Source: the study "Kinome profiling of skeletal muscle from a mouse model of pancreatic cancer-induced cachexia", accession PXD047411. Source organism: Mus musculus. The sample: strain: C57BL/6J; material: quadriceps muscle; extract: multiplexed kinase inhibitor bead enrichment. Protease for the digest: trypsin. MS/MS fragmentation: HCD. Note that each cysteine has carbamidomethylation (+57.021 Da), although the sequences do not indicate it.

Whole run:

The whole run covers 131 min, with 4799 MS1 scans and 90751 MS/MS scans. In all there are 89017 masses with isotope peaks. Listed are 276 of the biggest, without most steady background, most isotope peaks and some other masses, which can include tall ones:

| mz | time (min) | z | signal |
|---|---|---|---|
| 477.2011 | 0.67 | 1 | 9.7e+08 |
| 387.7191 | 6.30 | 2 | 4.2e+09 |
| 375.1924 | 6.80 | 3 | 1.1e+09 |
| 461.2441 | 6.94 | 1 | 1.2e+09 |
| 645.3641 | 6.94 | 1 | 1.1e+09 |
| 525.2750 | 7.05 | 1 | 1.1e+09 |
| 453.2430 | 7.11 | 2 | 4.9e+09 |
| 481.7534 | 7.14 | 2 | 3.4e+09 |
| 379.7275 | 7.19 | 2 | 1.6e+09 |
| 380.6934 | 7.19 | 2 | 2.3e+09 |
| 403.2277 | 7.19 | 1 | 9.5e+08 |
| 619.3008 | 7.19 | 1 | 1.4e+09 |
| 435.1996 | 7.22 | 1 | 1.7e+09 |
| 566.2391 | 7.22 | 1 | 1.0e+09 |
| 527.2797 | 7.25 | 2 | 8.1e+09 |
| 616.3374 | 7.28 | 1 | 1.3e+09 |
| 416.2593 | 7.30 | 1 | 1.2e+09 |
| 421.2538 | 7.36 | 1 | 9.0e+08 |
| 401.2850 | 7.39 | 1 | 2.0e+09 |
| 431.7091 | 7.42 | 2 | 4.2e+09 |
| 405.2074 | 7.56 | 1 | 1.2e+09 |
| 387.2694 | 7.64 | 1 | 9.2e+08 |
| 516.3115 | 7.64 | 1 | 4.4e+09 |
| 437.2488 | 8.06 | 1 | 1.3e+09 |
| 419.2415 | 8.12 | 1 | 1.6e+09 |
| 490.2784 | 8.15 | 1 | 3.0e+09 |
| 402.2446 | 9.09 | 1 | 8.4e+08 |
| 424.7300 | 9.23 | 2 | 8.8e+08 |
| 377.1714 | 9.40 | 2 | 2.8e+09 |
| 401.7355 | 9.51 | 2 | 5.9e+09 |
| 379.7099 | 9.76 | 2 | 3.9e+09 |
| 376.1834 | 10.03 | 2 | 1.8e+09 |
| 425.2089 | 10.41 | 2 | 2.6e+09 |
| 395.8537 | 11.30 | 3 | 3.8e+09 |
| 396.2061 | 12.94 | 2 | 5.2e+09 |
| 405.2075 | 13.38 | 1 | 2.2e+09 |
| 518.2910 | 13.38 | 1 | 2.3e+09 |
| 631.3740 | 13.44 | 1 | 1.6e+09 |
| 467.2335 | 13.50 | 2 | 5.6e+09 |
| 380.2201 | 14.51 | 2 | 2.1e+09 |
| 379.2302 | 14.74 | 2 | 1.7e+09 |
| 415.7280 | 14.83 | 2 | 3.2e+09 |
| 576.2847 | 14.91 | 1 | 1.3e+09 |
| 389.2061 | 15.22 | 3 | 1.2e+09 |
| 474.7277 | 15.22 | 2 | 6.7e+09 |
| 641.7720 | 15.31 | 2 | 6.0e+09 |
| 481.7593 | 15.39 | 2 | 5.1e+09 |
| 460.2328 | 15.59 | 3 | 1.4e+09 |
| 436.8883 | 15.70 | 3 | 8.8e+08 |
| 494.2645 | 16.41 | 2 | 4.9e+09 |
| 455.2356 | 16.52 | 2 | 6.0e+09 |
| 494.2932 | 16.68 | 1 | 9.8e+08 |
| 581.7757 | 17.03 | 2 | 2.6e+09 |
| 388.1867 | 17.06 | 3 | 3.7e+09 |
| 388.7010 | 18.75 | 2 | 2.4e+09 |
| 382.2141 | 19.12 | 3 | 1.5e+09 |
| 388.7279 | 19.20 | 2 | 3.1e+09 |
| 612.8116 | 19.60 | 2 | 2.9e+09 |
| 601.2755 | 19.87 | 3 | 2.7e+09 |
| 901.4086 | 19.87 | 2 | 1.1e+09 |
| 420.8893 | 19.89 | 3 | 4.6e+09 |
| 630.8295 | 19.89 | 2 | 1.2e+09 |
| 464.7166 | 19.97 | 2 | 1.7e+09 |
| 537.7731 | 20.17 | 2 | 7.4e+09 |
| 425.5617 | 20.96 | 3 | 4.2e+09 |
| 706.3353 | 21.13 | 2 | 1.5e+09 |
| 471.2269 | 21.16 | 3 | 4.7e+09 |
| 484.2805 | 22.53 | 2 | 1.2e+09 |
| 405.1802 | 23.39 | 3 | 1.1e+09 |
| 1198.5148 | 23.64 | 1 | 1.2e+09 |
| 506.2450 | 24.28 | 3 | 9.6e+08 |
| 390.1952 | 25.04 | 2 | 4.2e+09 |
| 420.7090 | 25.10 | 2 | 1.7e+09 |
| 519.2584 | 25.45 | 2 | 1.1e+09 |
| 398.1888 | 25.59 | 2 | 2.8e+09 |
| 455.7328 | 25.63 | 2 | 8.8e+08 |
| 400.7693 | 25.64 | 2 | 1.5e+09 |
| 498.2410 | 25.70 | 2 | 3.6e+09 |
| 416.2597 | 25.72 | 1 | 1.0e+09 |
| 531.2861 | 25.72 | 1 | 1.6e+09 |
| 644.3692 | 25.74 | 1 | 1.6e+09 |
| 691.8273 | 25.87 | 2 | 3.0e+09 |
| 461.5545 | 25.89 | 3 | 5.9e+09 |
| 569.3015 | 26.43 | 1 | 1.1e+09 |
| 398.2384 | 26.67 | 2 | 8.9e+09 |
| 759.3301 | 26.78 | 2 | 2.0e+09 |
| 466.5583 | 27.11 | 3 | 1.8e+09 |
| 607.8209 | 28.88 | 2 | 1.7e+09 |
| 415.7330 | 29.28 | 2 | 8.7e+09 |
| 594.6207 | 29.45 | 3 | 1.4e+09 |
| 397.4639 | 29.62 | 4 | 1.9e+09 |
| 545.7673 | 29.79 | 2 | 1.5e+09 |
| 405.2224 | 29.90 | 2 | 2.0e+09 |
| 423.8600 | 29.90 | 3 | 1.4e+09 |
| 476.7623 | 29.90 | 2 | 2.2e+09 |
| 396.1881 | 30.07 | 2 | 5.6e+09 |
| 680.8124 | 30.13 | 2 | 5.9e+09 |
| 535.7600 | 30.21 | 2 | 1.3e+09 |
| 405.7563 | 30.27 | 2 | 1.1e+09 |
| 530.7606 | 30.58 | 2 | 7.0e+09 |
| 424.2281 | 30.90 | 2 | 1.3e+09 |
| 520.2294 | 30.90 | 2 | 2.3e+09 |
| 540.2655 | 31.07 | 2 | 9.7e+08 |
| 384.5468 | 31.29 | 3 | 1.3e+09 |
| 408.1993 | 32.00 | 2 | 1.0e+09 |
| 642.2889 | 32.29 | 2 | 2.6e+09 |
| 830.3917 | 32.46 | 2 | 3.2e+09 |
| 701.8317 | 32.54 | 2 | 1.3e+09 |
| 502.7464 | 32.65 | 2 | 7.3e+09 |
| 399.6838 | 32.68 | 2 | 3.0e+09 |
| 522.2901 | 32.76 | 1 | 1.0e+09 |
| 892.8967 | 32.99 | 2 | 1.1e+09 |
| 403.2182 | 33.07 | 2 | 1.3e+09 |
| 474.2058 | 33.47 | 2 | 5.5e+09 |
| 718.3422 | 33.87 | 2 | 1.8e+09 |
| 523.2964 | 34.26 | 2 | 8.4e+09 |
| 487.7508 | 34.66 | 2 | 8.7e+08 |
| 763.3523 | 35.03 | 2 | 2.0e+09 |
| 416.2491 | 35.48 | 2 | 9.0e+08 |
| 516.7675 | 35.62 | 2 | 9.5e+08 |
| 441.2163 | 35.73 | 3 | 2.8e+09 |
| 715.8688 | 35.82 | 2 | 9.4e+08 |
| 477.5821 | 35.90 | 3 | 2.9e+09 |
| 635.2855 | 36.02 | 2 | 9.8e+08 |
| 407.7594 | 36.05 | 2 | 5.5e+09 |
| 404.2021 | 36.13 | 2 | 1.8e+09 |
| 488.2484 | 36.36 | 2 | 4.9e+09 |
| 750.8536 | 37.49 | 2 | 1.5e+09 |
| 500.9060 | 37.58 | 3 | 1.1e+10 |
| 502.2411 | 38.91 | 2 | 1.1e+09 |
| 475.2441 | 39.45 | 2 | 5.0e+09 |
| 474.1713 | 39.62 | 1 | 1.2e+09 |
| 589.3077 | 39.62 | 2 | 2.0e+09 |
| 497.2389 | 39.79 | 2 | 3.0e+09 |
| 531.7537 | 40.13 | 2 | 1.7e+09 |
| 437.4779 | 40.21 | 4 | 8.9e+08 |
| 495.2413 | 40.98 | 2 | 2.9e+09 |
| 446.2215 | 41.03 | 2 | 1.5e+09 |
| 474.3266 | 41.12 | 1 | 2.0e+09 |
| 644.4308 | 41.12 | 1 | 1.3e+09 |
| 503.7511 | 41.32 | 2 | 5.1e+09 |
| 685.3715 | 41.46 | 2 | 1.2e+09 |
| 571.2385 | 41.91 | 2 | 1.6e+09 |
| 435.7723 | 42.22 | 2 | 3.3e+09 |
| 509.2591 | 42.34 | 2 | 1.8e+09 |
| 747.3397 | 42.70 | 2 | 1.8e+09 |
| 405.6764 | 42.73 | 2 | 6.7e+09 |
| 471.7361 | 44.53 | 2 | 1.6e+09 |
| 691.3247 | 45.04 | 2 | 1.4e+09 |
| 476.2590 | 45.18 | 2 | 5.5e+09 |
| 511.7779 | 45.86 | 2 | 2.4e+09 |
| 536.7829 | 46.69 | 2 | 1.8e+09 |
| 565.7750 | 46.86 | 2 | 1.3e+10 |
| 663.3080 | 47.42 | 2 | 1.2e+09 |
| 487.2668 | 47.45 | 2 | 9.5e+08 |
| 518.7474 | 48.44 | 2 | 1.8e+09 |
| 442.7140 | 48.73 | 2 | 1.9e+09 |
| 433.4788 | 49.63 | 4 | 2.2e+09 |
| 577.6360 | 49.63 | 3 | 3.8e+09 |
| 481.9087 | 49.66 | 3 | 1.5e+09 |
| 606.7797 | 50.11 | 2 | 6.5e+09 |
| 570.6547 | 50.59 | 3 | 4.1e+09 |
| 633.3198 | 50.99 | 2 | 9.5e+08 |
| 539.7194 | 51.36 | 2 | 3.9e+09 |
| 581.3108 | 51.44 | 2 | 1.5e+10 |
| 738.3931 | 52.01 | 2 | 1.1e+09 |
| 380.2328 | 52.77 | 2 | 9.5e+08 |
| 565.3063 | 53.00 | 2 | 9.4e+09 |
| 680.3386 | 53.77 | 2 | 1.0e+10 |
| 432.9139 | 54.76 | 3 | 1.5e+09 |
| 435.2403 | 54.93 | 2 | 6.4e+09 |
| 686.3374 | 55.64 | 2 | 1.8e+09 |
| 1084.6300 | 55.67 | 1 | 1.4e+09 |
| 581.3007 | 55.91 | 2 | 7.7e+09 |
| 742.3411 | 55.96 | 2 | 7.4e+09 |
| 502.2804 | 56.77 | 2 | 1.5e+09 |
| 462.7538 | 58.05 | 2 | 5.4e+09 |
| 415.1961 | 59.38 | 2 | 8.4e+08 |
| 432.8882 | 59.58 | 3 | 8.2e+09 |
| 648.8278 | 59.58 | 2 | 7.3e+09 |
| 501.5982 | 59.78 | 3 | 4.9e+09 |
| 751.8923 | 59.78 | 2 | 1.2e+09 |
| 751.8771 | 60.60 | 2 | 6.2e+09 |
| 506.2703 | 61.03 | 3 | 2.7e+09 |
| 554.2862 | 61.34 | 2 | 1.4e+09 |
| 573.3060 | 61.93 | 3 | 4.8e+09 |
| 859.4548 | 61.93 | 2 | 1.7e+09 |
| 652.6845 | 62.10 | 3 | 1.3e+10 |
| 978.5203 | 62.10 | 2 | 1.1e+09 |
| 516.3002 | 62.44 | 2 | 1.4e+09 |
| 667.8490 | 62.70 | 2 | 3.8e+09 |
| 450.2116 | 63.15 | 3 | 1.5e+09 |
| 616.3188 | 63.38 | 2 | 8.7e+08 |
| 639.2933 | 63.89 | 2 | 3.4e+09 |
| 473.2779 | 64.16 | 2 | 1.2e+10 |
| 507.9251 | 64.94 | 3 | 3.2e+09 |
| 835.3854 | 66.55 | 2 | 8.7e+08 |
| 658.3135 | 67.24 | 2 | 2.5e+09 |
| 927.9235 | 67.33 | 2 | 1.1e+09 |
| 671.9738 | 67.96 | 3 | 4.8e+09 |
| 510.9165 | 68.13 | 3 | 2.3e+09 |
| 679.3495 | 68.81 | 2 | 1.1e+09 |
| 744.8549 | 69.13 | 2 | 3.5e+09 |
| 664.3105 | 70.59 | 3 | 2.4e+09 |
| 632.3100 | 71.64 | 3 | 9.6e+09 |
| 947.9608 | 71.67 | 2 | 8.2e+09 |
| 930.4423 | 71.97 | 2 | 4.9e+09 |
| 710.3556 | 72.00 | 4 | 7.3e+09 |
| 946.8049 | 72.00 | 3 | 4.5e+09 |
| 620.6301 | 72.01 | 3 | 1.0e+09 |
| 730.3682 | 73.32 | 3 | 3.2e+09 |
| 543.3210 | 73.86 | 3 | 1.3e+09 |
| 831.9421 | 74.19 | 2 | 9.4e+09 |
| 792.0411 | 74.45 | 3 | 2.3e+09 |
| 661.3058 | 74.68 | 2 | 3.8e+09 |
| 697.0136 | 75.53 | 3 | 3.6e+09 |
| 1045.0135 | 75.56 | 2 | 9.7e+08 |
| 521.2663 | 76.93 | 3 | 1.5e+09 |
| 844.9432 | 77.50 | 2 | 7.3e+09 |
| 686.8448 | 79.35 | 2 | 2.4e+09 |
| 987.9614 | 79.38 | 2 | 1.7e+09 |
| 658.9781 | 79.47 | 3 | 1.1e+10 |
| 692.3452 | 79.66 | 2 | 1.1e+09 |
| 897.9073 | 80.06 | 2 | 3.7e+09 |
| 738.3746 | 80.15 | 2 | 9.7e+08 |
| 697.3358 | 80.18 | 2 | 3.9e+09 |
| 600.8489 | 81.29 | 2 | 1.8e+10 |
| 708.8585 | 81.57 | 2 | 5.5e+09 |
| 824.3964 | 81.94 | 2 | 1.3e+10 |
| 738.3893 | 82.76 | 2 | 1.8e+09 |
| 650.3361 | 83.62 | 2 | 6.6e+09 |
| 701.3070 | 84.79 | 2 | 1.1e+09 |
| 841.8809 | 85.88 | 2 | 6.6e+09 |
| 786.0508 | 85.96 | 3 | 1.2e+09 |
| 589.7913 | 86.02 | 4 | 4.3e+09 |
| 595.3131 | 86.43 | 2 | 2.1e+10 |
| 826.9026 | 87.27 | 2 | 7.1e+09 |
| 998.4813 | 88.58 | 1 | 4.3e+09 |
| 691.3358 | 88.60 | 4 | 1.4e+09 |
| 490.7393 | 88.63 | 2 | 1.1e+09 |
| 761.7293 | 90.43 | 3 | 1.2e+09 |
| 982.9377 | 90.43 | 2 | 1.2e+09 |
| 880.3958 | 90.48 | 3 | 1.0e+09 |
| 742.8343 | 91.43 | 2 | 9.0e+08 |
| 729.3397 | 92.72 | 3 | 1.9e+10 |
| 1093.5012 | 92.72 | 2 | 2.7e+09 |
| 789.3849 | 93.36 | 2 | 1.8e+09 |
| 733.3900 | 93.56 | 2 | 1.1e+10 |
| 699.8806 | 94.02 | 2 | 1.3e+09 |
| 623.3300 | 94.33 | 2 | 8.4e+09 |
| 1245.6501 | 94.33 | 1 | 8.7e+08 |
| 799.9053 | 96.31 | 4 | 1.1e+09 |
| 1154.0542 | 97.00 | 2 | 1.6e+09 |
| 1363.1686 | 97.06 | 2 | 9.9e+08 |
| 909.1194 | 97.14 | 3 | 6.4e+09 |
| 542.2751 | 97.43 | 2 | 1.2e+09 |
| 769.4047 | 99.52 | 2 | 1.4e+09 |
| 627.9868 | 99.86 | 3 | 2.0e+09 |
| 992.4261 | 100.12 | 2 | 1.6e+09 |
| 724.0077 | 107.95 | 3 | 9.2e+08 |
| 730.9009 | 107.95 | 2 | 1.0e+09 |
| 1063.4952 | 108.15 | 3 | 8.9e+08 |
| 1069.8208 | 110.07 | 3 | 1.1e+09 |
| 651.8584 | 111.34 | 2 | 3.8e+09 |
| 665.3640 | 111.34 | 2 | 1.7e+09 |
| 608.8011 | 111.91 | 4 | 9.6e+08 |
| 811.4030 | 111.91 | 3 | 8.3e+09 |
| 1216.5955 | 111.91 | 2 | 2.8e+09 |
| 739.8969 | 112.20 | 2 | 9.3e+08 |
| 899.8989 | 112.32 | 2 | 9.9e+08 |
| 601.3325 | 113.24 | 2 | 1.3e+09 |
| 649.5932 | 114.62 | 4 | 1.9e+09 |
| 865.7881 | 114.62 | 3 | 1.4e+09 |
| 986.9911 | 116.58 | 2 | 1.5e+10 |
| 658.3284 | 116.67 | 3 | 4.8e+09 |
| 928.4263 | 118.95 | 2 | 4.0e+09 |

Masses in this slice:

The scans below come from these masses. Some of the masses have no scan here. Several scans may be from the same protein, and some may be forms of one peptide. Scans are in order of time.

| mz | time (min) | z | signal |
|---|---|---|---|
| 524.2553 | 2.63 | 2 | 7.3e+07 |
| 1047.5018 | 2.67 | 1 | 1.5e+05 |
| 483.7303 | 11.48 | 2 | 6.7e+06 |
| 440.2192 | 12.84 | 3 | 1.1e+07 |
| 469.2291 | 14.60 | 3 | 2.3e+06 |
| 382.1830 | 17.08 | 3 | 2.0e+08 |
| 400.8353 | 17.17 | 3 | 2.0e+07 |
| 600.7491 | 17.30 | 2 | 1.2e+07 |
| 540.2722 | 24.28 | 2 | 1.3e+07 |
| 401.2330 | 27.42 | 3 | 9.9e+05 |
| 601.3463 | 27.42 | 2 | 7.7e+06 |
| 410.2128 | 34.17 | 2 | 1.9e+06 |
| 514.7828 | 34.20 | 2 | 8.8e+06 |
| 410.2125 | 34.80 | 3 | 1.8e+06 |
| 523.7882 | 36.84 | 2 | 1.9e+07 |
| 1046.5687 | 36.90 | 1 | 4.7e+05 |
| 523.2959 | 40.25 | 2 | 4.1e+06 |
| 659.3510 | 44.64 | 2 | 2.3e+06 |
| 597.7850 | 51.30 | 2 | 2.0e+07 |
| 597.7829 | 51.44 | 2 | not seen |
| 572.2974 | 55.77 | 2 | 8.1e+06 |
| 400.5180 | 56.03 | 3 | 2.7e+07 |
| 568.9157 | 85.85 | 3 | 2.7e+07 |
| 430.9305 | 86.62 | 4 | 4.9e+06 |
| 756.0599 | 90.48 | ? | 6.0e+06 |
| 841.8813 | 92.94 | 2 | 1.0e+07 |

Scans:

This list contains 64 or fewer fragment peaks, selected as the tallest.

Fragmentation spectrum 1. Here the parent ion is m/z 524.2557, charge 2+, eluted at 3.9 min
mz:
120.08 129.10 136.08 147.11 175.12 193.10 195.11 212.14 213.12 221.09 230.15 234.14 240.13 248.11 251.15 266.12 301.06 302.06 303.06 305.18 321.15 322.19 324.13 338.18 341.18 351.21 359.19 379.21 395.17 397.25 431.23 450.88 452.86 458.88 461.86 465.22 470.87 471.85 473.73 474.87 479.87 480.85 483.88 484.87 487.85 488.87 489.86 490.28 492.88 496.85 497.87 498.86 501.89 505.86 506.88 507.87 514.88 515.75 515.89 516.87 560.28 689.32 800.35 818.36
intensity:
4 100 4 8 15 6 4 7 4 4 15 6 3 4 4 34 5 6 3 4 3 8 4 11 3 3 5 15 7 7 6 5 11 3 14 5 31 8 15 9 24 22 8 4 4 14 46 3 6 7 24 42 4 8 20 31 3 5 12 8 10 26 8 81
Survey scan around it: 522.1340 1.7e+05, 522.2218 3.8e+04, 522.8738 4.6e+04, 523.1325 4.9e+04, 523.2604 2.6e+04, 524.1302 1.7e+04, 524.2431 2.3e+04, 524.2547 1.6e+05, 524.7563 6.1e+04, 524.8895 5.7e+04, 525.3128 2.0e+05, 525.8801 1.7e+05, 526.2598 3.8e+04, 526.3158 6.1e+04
Match: TKEEEQQR, 99%
Source protein: Myosin-4 (Myh4, Q5SX39) (or a close relative)
Matched peaks: 175.12: y1; 212.14: b2-H2O; 213.12: b2-NH3; 230.15: b2; 341.18: b3-H2O; 359.19: b3; 431.23: y3; 465.22: y7-NH3^2+; 473.73: y7^2+; 560.28: y4; 689.32: y5; 800.35: y6-H2O; 818.36: y6

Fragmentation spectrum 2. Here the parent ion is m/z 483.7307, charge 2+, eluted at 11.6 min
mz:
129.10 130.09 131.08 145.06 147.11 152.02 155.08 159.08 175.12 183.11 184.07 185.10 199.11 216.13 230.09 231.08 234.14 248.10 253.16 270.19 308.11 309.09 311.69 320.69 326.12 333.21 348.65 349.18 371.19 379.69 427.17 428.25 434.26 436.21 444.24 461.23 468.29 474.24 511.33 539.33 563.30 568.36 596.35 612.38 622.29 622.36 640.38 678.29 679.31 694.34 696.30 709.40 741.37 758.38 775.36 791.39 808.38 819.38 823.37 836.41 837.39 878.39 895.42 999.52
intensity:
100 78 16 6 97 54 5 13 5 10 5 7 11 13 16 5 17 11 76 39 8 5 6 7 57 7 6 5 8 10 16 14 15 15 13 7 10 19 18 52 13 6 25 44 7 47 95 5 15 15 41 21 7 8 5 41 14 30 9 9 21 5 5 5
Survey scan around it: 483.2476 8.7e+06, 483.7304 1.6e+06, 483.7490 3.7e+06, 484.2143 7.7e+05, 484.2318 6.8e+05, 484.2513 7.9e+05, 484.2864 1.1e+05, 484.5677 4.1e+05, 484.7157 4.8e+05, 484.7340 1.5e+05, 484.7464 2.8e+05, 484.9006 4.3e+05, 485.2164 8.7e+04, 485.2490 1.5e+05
Match: ASNMETVSK, 99%
Source protein: Myosin-4 (Myh4, Q5SX39)
Matched peaks: 129.10: y1-H2O; 130.09: y1-NH3; 131.08: a2; 147.11: y1; 159.08: b2; 216.13: y2-H2O; 234.14: y2; 333.21: y3; 434.26: y4; 563.30: y5; 694.34: y6; 808.38: y7; 878.39: y8-NH3; 895.42: y8

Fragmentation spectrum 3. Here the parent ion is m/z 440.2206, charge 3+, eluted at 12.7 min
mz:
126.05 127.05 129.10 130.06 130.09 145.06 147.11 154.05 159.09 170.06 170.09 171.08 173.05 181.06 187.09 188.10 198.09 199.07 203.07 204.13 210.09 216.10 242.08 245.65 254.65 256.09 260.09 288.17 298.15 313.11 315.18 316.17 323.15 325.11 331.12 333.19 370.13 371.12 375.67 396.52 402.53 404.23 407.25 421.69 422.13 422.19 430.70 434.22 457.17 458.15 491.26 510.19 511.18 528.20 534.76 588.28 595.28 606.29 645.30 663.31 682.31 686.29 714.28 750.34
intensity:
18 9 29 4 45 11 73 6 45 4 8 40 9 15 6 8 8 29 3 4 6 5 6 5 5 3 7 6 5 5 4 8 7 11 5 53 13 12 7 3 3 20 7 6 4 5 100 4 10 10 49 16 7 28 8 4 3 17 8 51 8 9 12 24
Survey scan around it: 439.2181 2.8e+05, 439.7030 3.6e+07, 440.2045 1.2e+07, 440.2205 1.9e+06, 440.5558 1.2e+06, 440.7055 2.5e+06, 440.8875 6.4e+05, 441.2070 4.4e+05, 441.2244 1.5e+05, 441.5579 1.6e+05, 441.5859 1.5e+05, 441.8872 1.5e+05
Match: RLHTESGEFSR, 25%
Source protein: Myosin-4 (Myh4, Q5SX39), if the peptide is right
Matched peaks: 204.13: b3^2+; 245.65: b4-H2O^2+; 254.65: b4^2+; 407.25: b3; 434.22: p-H2O^3+; 595.28: y5; 682.31: y6

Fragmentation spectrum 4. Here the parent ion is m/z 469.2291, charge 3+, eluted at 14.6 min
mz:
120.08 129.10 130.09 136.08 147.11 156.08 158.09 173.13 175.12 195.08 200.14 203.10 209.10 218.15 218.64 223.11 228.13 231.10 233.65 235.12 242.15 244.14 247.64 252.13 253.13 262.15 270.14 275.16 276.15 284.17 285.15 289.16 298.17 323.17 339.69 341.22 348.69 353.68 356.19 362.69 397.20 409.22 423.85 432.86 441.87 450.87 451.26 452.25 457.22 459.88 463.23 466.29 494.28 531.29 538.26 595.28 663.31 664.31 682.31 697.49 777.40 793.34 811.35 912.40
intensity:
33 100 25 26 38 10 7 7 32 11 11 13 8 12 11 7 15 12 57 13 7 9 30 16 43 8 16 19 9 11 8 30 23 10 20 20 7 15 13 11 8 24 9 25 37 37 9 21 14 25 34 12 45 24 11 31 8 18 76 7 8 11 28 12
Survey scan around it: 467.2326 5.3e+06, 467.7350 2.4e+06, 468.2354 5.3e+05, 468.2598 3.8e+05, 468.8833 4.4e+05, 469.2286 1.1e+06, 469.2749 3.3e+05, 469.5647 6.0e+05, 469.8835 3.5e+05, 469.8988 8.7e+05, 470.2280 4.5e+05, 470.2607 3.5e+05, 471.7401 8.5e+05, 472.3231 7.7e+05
Match: ARLH[+15.9949]TESGEFSR, 60%
Source protein: Myosin-4 (Myh4, Q5SX39), if the peptide is right
Matched peaks: 120.08: Imm-F; 158.09: y1-NH3; 175.12: y1; 244.14: y2-H2O; 247.64: b4^2+; 262.15: y2; 289.16: b5-H2O^2+; 298.17: b5^2+; 353.68: b6-H2O^2+; 362.69: b6^2+; 397.20: b7-H2O^2+; 409.22: y3; 463.23: p-H2O^3+; 466.29: a4; 494.28: b4; 538.26: y4; 595.28: y5; 682.31: y6; 793.34: y7-H2O; 811.35: y7; 912.40: y8

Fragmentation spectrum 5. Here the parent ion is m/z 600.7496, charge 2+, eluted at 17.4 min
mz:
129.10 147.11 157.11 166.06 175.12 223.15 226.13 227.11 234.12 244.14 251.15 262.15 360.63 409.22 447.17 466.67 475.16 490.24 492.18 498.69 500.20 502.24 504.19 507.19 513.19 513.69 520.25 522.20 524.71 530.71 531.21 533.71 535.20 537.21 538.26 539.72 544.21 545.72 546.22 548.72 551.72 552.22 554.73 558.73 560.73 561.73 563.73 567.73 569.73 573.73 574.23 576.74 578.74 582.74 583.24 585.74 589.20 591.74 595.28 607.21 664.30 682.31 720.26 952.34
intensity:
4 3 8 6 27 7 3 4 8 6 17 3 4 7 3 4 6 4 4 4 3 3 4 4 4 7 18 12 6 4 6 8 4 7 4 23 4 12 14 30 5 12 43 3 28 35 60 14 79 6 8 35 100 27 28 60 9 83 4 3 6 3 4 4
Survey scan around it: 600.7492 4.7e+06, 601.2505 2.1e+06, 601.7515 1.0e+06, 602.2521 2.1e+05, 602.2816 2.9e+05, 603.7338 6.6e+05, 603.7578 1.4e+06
Match: LHTESGEFSR plus a calcium ion in place of two protons (+37.947 Da), site not determined, 75%
Source protein: Myosin-4 (Myh4, Q5SX39), if the peptide is right
Matched peaks: 157.11: y1-H2O; 175.12: y1; 223.15: a2; 244.14: y2-H2O; 251.15: b2; 262.15: y2; 409.22: y3; 466.67: y8-H2O^2+; 513.69: b9^2+; 520.25: y4-H2O; 535.20: y9-H2O^2+; 538.26: y4; 544.21: y9^2+; 591.74: p-H2O^2+; 595.28: y5; 664.30: y6-H2O; 682.31: y6

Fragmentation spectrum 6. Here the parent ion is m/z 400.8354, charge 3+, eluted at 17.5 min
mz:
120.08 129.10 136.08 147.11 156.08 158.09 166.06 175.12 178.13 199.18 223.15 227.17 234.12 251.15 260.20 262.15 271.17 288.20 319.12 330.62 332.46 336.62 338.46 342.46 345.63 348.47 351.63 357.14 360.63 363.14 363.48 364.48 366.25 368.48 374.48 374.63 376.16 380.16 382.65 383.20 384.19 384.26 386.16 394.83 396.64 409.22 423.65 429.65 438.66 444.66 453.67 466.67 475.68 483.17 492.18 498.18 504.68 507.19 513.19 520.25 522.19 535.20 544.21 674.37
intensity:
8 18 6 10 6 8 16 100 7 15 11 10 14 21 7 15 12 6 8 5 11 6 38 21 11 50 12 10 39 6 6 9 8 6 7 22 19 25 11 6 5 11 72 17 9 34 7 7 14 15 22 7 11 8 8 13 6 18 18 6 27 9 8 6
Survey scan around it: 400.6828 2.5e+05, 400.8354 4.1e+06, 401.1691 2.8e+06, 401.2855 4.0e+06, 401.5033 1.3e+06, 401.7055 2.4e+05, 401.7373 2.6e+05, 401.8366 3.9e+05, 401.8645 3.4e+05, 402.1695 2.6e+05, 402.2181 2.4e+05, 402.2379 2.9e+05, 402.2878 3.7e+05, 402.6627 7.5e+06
Match: LHTESGEFSR and a calcium ion in place of two protons (+37.947 Da), position not fixed by the fragments, 90%
Source protein: Myosin-4 (Myh4, Q5SX39)
Matched peaks: 120.08: Imm-F; 158.09: y1-NH3; 175.12: y1; 223.15: a2; 251.15: b2; 262.15: y2; 351.63: y6-H2O^2+; 360.63: y6^2+; 363.14: y9^3+; 363.48: y9^3+ isotope; 394.83: p-H2O^3+; 396.64: b7^2+; 409.22: y3; 466.67: y8-H2O^2+; 475.68: y8^2+; 535.20: y9-H2O^2+; 544.21: y9^2+

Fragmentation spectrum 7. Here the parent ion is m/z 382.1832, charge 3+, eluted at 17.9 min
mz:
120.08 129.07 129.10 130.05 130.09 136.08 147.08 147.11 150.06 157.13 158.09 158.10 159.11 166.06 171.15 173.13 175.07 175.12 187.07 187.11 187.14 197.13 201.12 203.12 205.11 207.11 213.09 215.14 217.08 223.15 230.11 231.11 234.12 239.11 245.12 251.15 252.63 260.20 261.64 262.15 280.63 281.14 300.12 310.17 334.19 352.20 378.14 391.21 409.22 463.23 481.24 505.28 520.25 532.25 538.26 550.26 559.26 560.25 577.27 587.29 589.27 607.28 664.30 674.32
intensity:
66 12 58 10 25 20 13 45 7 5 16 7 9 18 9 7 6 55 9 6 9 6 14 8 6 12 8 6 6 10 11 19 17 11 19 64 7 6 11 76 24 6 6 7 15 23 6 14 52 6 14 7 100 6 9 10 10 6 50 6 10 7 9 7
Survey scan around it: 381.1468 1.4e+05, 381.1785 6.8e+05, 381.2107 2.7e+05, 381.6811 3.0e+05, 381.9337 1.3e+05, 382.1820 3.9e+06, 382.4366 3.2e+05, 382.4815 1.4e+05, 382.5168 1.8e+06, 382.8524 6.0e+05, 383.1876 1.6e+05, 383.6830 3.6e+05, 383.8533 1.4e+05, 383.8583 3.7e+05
Relative to scan 6, this peptide measures about 55.96 Da lighter. Shared peaks include scan 6's b2, y1, y2 and y3.
Match: LHTESGE[-18.0106]FSR, 55%; or LHTES[-18.0106]GEFSR, 10%
The peaks do not settle the modification site.
Source protein: Myosin-4 (Myh4, Q5SX39), if the peptide is right
Matched peaks, assuming the first: 120.08: Imm-F; 158.09: y1-NH3; 175.12: y1; 205.11: y3^2+; 217.08: int ES; 223.15: a2; 239.11: int HT; 245.12: y2-NH3; 251.15: b2; 262.15: y2; 280.63: y5-NH3^2+; 334.19: b3-H2O; 352.20: b3; 391.21: y3-H2O; 409.22: y3; 463.23: b4-H2O; 481.24: b4; 520.25: y4; 550.26: b5-H2O; 559.26: y5-H2O; 560.25: y5-NH3; 577.27: y5; 607.28: b6-H2O; 664.30: y6

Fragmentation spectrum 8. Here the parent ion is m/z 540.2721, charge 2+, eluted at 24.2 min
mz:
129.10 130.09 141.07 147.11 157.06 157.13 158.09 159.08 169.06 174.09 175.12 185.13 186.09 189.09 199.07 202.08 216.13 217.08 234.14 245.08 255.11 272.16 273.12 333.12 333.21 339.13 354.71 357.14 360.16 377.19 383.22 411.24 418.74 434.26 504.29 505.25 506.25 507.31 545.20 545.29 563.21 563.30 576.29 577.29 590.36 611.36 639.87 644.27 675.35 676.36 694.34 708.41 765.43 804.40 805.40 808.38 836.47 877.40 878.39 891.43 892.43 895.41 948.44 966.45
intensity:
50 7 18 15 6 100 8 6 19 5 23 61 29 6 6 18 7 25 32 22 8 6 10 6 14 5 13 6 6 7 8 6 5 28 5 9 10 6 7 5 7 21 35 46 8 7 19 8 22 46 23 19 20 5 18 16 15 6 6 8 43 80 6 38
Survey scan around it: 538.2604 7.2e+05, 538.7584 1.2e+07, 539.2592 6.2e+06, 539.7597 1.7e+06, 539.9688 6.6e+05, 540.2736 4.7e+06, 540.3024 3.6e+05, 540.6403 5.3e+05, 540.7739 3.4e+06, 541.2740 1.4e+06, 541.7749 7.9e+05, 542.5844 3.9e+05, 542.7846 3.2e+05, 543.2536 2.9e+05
Against scan 2, this peptide measures about 113.08 Da heavier. Shared peaks include scan 2's y1, y2, y3, y4, y5, y6, y7 and y8. Shifted by that mass: scan 2's b2 to 272.16 (b3 here).
Match: LASNMETVSK, 99%
Source protein: Myosin-4 (Myh4, Q5SX39)
Matched peaks: 129.10: y1-H2O; 130.09: y1-NH3; 141.07: int AS-H2O; 147.11: y1; 157.13: a2; 159.08: int AS; 174.09: int SN-CO; 185.13: b2; 202.08: int SN; 216.13: y2-H2O; 234.14: y2; 255.11: int ASN-H2O; 272.16: b3; 273.12: int ASN; 333.12: int SNM; 333.21: y3; 434.26: y4; 545.29: y5-H2O; 563.30: y5; 694.34: y6; 808.38: y7; 877.40: y8-H2O; 878.39: y8-NH3; 895.41: y8; 948.44: y9-H2O; 966.45: y9

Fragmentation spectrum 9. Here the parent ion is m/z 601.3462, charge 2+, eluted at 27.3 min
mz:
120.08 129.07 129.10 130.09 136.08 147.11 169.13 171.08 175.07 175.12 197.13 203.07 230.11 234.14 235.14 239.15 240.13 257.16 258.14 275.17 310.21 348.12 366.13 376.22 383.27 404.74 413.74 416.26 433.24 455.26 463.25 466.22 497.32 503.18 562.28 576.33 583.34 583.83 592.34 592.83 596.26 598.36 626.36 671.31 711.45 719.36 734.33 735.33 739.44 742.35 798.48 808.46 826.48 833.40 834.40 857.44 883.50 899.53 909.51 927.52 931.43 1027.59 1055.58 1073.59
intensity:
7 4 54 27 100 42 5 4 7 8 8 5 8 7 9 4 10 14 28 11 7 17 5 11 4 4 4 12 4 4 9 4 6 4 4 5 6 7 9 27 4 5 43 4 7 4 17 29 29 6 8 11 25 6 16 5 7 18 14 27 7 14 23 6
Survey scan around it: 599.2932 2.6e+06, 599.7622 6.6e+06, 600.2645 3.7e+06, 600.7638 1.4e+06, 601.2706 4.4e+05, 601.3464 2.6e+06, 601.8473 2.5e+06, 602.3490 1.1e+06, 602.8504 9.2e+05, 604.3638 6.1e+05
Match: RLINELSTQK, 99%
Source protein: Myosin-4 (Myh4, Q5SX39)
Matched peaks: 129.10: y1-H2O; 130.09: y1-NH3; 147.11: y1; 230.11: int TQ; 257.16: y2-H2O; 258.14: y2-NH3; 275.17: y2; 376.22: y3; 383.27: b3; 404.74: b7-H2O^2+; 413.74: b7^2+; 455.26: b8-H2O^2+; 463.25: y4; 497.32: b4; 576.33: y5; 592.34: p-H2O^2+; 592.83: p-NH3^2+; 598.36: a5; 626.36: b5; 711.45: a6; 739.44: b6; 798.48: a7; 808.46: b7-H2O; 826.48: b7; 899.53: a8; 909.51: b8-H2O; 927.52: b8; 1027.59: a9; 1055.58: b9

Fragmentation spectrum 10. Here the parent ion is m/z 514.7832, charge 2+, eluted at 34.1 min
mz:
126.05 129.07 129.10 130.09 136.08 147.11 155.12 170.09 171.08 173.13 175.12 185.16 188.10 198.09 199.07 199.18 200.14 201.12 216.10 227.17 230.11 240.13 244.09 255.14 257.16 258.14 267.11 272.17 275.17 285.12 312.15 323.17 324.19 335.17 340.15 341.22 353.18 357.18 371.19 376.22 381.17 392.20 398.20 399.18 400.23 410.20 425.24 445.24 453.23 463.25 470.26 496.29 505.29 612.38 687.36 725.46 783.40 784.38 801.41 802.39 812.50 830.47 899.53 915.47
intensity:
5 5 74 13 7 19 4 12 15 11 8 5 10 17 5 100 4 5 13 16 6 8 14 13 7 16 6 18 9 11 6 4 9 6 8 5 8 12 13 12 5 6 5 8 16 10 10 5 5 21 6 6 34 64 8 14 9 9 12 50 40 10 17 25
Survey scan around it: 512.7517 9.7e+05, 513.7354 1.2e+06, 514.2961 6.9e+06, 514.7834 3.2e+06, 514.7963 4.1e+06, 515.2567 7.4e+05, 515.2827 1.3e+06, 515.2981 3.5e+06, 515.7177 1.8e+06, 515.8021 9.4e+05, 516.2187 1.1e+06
Match: not identified

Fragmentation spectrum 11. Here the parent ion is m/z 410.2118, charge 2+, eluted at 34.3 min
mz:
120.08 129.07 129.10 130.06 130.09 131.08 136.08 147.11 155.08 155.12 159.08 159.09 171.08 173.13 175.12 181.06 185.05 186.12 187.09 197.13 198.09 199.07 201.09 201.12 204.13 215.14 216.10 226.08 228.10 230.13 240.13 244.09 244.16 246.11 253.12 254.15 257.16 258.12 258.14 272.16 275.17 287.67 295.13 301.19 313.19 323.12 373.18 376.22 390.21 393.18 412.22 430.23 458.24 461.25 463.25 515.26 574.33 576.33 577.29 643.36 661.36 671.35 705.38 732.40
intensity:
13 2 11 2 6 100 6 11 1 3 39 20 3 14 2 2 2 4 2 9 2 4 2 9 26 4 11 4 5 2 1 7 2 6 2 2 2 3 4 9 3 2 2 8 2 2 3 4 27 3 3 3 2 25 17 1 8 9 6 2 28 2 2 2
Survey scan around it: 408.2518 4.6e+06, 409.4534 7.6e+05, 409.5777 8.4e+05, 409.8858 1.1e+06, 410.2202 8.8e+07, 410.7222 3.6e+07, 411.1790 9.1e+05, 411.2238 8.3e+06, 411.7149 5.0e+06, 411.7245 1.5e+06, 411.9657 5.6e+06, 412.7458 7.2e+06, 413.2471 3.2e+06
Against scan 9, this peptide measures about 382.27 Da lighter. The peaks in common include that scan's y1, y2, y3, y4 and y5. Moved by the same mass: scan 9's b5 to 244.09 (b2 here).
Match: NELSTQK, 90%
Source protein: Myosin-4 (Myh4, Q5SX39)
Matched peaks: 129.10: y1-H2O; 130.09: y1-NH3; 147.11: y1; 216.10: a2; 226.08: b2-H2O; 244.09: b2; 257.16: y2-H2O; 258.14: y2-NH3; 275.17: y2; 376.22: y3; 463.25: y4; 576.33: y5; 705.38: y6

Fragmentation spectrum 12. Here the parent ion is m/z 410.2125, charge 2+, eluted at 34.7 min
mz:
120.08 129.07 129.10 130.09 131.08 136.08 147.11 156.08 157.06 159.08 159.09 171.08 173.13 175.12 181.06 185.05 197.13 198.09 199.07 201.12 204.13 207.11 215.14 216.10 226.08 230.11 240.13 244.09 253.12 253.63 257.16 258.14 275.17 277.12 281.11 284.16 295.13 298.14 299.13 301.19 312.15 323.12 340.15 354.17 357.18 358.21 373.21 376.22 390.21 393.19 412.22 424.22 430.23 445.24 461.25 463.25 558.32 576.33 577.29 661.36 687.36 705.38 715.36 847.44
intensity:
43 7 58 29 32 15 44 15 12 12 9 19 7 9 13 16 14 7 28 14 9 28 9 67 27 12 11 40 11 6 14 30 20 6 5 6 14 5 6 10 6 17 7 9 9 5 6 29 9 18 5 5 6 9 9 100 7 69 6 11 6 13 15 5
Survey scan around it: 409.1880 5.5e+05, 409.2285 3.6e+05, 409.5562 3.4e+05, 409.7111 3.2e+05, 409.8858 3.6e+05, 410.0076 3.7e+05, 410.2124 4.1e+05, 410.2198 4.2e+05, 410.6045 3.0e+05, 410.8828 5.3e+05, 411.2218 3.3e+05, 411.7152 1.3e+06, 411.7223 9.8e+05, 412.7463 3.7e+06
Same precursor as scan 11 and at about the same time. Shared peaks include that scan's b2, y1, y2, y3, y4, y5 and y6.
Match: NELSTQK, 99%
Source protein: Myosin-4 (Myh4, Q5SX39)
Matched peaks: 129.10: y1-H2O; 130.09: y1-NH3; 147.11: y1; 173.13: int LS-CO; 201.12: int LS; 216.10: a2; 226.08: b2-H2O; 230.11: int TQ; 244.09: b2; 257.16: y2-H2O; 258.14: y2-NH3; 275.17: y2; 340.15: b3-NH3; 357.18: b3; 358.21: y3-H2O; 376.22: y3; 430.23: int LSTQ; 445.24: y4-H2O; 463.25: y4; 558.32: y5-H2O; 576.33: y5; 687.36: y6-H2O; 705.38: y6

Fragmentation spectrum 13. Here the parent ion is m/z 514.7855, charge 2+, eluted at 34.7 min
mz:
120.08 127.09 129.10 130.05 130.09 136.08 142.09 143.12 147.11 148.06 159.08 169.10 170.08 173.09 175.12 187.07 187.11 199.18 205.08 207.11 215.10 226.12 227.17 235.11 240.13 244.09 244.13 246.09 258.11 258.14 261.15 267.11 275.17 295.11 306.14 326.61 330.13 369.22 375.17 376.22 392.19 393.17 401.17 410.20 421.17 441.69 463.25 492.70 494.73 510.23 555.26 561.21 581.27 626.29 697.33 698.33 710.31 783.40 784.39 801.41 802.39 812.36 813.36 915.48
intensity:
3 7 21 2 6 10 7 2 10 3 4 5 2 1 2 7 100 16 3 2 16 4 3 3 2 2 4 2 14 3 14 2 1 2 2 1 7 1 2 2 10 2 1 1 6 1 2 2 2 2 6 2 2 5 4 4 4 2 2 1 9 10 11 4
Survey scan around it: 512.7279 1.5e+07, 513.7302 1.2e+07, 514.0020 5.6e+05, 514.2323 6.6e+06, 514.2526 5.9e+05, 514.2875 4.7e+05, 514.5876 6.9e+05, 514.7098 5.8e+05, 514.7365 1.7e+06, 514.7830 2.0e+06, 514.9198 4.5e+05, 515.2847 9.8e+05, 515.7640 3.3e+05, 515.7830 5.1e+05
Match: LIN[-17.0265]ELSTQK, 40%
Source protein: Myosin-4 (Myh4, Q5SX39), if the peptide is right
Matched peaks: 129.10: y1-H2O; 130.09: y1-NH3; 147.11: y1; 199.18: a2; 227.17: b2; 258.14: y2-NH3; 275.17: y2; 376.22: y3; 463.25: y4; 802.39: y7; 915.48: y8

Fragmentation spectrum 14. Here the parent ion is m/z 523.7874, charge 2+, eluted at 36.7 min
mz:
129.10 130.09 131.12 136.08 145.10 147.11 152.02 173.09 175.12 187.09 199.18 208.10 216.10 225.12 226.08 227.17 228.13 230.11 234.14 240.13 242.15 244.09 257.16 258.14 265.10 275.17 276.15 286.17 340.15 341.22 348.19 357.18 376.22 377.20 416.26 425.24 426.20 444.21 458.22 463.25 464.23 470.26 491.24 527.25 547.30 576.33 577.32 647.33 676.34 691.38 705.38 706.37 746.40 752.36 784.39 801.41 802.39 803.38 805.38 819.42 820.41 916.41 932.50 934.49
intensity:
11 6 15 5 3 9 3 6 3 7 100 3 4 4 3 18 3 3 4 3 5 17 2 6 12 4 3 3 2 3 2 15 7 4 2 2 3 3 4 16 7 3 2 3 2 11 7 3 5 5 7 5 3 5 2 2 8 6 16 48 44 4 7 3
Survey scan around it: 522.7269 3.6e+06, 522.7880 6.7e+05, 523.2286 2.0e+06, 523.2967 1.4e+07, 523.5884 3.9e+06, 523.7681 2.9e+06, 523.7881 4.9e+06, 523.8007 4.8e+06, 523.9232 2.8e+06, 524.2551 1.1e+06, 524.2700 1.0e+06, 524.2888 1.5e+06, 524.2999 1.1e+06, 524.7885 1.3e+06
Match: LINELSTQK at M+1, 90%
Source protein: Myosin-4 (Myh4, Q5SX39)
Matched peaks: 129.10: y1-H2O; 130.09: y1-NH3; 147.11: y1; 199.18: a2; 216.10: int NE-CO; 226.08: int NE-H2O; 227.17: b2; 228.13: int IN; 230.11: int TQ; 244.09: int NE; 257.16: y2-H2O; 258.14: y2-NH3; 275.17: y2; 341.22: b3; 357.18: int INE; 376.22: y3; 444.21: int NELS; 463.25: y4; 470.26: b4; 576.33: y5; 705.38: y6; 801.41: y7-H2O; 802.39: y7-NH3; 819.42: y7; 932.50: y8

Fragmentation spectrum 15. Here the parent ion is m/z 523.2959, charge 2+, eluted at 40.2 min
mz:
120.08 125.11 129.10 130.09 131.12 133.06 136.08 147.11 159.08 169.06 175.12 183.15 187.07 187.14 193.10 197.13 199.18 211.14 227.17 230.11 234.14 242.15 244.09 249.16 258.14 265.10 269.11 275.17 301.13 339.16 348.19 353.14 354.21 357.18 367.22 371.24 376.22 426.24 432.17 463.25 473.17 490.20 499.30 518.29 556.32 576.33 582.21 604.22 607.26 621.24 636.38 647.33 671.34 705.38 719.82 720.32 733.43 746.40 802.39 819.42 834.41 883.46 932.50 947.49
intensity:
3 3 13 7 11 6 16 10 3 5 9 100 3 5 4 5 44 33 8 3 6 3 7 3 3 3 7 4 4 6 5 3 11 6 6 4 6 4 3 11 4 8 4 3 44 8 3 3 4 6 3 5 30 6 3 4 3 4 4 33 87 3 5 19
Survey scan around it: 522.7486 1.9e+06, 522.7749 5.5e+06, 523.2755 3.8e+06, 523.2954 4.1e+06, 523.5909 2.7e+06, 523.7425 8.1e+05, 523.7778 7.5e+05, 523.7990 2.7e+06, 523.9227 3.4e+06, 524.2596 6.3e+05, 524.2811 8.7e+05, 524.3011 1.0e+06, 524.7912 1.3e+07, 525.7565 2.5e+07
Relative to scan 9, this peptide measures about 156.10 Da lighter. The peaks in common include scan 9's y1, y2, y3, y4 and y5. Moved by the same mass: scan 9's b3 to 227.17 (b2 here).
Match: LINELSTQK, 99%
Source protein: Myosin-4 (Myh4, Q5SX39)
Matched peaks: 129.10: y1-H2O; 130.09: y1-NH3; 147.11: y1; 199.18: a2; 227.17: b2; 258.14: y2-NH3; 275.17: y2; 339.16: int INE-H2O; 357.18: int INE; 376.22: y3; 463.25: y4; 576.33: y5; 705.38: y6; 802.39: y7-NH3; 819.42: y7; 932.50: y8

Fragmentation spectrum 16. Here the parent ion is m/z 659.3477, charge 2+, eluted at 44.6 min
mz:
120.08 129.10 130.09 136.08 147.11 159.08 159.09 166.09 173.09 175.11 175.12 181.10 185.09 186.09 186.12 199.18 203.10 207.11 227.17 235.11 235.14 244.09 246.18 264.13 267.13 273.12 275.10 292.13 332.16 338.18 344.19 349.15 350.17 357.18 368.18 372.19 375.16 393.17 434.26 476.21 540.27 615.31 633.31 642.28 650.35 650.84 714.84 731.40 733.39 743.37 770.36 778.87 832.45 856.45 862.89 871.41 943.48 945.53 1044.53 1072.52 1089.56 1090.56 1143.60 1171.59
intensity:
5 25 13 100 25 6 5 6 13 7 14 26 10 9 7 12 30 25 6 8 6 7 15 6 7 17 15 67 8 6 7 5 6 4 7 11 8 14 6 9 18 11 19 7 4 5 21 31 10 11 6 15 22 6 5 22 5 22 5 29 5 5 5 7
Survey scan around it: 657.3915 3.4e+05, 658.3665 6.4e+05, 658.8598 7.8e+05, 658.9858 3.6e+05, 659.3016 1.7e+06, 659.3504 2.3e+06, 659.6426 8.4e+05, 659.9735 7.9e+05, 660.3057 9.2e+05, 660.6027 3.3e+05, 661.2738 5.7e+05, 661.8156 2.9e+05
Match: RTLEDQLSEVK, 99%
Source protein: Myosin-4 (Myh4, Q5SX39)
Matched peaks: 129.10: y1-H2O; 130.09: y1-NH3; 147.11: y1; 246.18: y2; 372.19: b6^2+; 615.31: b5; 650.35: p-H2O^2+; 650.84: p-NH3^2+; 743.37: b6; 856.45: b7; 943.48: b8; 1044.53: a9; 1072.52: b9; 1143.60: a10; 1171.59: b10

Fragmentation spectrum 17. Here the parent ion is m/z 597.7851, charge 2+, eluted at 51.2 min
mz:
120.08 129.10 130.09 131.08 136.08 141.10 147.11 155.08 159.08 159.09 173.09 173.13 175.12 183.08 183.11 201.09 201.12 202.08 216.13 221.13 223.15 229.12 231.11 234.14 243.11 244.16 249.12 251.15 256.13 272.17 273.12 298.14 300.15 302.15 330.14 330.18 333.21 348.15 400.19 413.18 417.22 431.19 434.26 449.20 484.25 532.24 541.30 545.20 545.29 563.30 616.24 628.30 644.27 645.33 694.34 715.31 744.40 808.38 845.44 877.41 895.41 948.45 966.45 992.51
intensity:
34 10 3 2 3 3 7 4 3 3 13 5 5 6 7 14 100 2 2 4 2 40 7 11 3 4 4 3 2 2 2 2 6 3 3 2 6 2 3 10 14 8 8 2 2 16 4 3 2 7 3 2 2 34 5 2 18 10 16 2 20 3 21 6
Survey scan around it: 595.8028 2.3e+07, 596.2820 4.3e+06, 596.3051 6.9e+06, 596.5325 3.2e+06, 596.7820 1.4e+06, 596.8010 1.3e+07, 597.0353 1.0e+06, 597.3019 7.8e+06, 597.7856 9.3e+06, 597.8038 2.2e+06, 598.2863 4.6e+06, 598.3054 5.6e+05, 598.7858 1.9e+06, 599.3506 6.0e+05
Relative to scan 8, the neutral mass is about 115.03 Da heavier. The peaks in common include that scan's y2, y3, y4, y5, y6, y7, y8 and y9. Shifted by that mass: scan 8's b2 to 300.15 (b3 here).
Match: DLASNMETVSK, 99%
Source protein: Myosin-4 (Myh4, Q5SX39)
Matched peaks: 129.10: y1-H2O; 130.09: y1-NH3; 131.08: int AS-CO; 147.11: y1; 159.08: int AS; 201.12: a2; 202.08: int SN; 216.13: y2-H2O; 229.12: b2; 234.14: y2; 273.12: int ASN; 300.15: b3; 333.21: y3; 434.26: y4; 545.29: y5-H2O; 563.30: y5; 694.34: y6; 808.38: y7; 877.41: y8-H2O; 895.41: y8; 948.45: y9-H2O; 966.45: y9

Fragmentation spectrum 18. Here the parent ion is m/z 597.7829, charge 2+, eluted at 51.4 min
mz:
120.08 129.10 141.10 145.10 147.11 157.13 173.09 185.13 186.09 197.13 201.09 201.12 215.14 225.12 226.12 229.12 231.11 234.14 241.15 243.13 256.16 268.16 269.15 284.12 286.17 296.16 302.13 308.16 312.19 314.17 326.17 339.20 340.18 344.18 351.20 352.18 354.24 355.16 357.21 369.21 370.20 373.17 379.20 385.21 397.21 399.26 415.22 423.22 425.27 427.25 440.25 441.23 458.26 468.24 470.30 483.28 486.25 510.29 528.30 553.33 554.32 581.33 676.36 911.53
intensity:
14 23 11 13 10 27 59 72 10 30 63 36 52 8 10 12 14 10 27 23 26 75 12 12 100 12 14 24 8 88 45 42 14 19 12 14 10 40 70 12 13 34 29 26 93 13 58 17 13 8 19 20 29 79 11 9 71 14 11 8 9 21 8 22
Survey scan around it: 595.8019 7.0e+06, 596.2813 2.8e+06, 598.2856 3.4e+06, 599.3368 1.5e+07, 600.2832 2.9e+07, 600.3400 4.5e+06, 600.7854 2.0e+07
Match: not identified

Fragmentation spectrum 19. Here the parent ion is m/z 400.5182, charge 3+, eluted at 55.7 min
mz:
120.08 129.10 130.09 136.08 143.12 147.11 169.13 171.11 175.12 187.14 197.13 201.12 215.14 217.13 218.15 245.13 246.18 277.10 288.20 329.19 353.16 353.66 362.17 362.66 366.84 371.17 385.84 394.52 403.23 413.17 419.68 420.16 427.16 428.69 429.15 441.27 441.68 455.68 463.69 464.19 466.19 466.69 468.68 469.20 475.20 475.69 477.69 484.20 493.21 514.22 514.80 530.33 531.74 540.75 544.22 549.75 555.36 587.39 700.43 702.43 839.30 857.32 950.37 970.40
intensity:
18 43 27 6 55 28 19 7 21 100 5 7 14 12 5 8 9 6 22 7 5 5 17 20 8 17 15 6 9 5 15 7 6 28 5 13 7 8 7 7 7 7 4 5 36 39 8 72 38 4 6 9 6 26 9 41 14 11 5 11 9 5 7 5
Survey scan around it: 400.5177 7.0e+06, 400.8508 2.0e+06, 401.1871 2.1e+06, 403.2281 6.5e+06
Match: no confident match

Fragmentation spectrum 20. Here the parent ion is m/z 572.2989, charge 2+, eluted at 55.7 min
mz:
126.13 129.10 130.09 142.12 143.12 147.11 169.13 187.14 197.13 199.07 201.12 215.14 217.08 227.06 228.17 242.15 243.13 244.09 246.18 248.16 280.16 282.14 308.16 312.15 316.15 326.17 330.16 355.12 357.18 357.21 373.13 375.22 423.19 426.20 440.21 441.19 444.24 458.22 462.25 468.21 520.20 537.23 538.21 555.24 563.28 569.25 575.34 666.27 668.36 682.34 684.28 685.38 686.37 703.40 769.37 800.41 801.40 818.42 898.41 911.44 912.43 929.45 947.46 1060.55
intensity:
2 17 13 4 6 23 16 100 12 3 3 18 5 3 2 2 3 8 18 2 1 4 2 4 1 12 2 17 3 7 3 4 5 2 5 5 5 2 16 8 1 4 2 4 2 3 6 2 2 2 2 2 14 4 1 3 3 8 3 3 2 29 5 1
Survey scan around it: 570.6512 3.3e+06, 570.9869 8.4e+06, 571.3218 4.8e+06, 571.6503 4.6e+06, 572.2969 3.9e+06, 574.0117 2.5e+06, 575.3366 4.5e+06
Compared with scan 16, the neutral mass is about 174.10 Da lighter. Recurring here: scan 16's y1 and y2. Moved by the same mass: that scan's b6 to 569.25 (b5 here), b7 to 682.34 (b6 here), b8 to 769.37 (b7 here), b9 to 898.41 (b8 here).
Match: TLE[-18.0106]DQLSEVK, 75%; or T[-18.0106]LEDQLSEVK, 15%
The peaks do not settle the modification site.
Source protein: Myosin-4 (Myh4, Q5SX39)
Matched peaks, assuming the first: 129.10: y1-H2O; 130.09: y1-NH3; 147.11: y1; 187.14: a2; 197.13: b2-H2O; 199.07: int E[-18.0106]D-CO; 201.12: int LS; 215.14: b2; 217.08: int SE; 227.06: int E[-18.0106]D; 228.17: y2-H2O; 242.15: int QL; 244.09: int DQ; 246.18: y2; 308.16: b3-H2O; 312.15: int LSE-H2O; 316.15: int SEV; 326.17: b3; 330.16: int LSE; 355.12: int E[-18.0106]DQ; 357.18: int DQL; 357.21: y3-H2O; 375.22: y3; 423.19: b4-H2O; 441.19: b4; 444.24: y4-H2O; 458.22: int QLSE; 462.25: y4; 468.21: int LE[-18.0106]DQ; 563.28: p-H2O^2+; 569.25: b5; 575.34: y5; 682.34: b6; 685.38: y6-H2O; 686.37: y6-NH3; 703.40: y6; 769.37: b7; 800.41: y7-H2O; 818.42: y7; 898.41: b8; 911.44: y8-H2O; 912.43: y8-NH3; 929.45: y8

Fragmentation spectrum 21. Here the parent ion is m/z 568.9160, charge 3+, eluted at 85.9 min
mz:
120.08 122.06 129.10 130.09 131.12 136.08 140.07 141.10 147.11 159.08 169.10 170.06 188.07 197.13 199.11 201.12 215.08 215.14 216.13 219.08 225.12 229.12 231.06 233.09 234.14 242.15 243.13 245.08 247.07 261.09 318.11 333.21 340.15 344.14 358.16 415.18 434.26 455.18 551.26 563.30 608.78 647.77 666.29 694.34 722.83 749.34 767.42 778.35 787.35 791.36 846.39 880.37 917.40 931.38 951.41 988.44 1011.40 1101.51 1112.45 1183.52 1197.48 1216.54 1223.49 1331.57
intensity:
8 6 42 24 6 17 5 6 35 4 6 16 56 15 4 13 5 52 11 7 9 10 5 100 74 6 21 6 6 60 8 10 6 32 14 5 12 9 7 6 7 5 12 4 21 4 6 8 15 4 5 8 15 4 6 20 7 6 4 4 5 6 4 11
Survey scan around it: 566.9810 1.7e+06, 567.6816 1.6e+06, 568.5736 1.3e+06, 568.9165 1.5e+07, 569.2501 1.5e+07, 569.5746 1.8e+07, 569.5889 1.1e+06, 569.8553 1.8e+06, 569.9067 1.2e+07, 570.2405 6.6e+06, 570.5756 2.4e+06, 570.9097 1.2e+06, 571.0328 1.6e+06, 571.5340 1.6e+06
Match: unassigned

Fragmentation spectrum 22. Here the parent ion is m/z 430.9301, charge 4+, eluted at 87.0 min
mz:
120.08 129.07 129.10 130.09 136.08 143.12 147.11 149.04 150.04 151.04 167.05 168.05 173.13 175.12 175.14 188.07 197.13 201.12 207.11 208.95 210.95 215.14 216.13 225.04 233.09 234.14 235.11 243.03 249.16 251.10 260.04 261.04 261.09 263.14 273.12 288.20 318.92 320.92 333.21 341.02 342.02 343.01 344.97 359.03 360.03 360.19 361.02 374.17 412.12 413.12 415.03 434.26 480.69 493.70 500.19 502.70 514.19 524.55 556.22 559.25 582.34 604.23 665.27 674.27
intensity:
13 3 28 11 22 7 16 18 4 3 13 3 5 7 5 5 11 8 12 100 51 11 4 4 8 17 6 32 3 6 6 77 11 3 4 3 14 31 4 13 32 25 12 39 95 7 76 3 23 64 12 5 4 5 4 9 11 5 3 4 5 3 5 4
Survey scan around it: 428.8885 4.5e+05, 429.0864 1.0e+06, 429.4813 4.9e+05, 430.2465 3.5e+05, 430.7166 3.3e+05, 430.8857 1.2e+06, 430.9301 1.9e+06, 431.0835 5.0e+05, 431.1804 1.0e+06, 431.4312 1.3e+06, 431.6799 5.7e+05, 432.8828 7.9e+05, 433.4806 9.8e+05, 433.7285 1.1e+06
Match: MEIDDLASNMETVSK and a calcium ion in place of two protons (+37.947 Da), position not fixed by the fragments, 40%
Source protein: Myosin-4 (Myh4, Q5SX39), if the peptide is right
Matched peaks: 129.10: y1-H2O; 130.09: y1-NH3; 147.11: y1; 216.13: y2-H2O; 233.09: a2; 234.14: y2; 261.09: b2; 333.21: y3; 374.17: b3; 434.26: y4; 493.70: y9-H2O^2+; 502.70: y9^2+; 559.25: y10^2+; 604.23: b5; 665.27: y12-H2O^2+; 674.27: y12^2+

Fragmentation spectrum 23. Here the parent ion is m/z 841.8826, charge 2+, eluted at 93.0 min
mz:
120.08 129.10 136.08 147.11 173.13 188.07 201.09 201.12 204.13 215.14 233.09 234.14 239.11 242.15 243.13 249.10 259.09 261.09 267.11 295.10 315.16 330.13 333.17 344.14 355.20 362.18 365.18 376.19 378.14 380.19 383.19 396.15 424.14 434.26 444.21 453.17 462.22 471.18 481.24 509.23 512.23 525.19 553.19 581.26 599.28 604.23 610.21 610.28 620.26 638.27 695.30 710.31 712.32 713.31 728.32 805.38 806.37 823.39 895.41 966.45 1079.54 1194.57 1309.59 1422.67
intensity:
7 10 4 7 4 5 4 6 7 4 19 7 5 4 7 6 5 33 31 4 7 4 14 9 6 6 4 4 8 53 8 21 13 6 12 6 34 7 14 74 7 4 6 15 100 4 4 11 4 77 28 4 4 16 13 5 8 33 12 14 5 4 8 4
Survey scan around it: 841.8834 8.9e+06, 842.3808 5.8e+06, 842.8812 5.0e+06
Against scan 17, this peptide measures about 488.19 Da heavier. Recurring here: scan 17's y1, y2, y4, y8 and y9.
Match: MEIDDLASNMETVSK, 90%
Source protein: Myosin-4 (Myh4, Q5SX39)
Matched peaks: 129.10: y1-H2O; 147.11: y1; 233.09: a2; 234.14: y2; 261.09: b2; 434.26: y4; 604.23: b5; 895.41: y8; 966.45: y9; 1079.54: y10; 1194.57: y11; 1309.59: y12; 1422.67: y13

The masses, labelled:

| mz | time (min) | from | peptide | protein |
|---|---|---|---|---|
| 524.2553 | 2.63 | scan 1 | TKEEEQQR | Myh4 (or a close relative) |
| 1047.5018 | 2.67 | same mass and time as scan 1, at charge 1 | TKEEEQQR | Myh4 (or a close relative) |
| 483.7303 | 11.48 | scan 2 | ASNMETVSK | Myh4 |
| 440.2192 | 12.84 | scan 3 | RLHTESGEFSR (only a guess) | Myh4, if the peptide is right |
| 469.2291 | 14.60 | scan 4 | ARLH[+15.9949]TESGEFSR (uncertain) | Myh4, if the peptide is right |
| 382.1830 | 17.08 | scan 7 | LHTESGE[-18.0106]FSR (uncertain) | Myh4, if the peptide is right |
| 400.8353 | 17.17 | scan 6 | LHTESGEFSR, carrying a calcium ion in place of two protons (+37.947 Da) at an undetermined site | Myh4 |
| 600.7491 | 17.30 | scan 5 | LHTESGEFSR, carrying a calcium ion in place of two protons (+37.947 Da) at an undetermined site (uncertain) | Myh4, if the peptide is right |
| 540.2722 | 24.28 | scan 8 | LASNMETVSK | Myh4 |
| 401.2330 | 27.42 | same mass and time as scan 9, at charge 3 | RLINELSTQK | Myh4 |
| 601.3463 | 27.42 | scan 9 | RLINELSTQK | Myh4 |
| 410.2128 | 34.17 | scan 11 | NELSTQK | Myh4 |
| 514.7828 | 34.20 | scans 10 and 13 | LIN[-17.0265]ELSTQK (only a guess) | Myh4, if the peptide is right |
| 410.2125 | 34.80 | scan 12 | NELSTQK | Myh4 |
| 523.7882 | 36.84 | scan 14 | LINELSTQK at M+1 | Myh4 |
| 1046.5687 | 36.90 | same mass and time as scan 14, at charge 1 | LINELSTQK at M+1 | Myh4 |
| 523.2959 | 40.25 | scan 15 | LINELSTQK | Myh4 |
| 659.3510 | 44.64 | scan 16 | RTLEDQLSEVK | Myh4 |
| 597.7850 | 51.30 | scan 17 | DLASNMETVSK | Myh4 |
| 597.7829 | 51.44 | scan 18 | not assigned | - |
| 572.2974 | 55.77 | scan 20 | TLE[-18.0106]DQLSEVK (site uncertain) | Myh4 |
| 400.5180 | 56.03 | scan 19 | not assigned | - |
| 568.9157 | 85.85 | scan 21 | not assigned | - |
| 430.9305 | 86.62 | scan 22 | MEIDDLASNMETVSK, carrying a calcium ion in place of two protons (+37.947 Da) at an undetermined site (only a guess) | Myh4, if the peptide is right |
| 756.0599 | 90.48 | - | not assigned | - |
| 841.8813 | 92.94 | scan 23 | MEIDDLASNMETVSK | Myh4 |

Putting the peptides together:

- Scans 1, 2, 6, 8, 9, 11, 12, 14, 15, 16, 17, 20 and 23: 11 peptides of Myosin-4 (Myh4, Q5SX39). These scans cover residues 1230-1244, 1254-1281 and 1284-1293 of its 1939 residues. 1 of the peptides could also come from a close relative. Scans 3, 4, 5, 7, 13 and 22 may belong here too.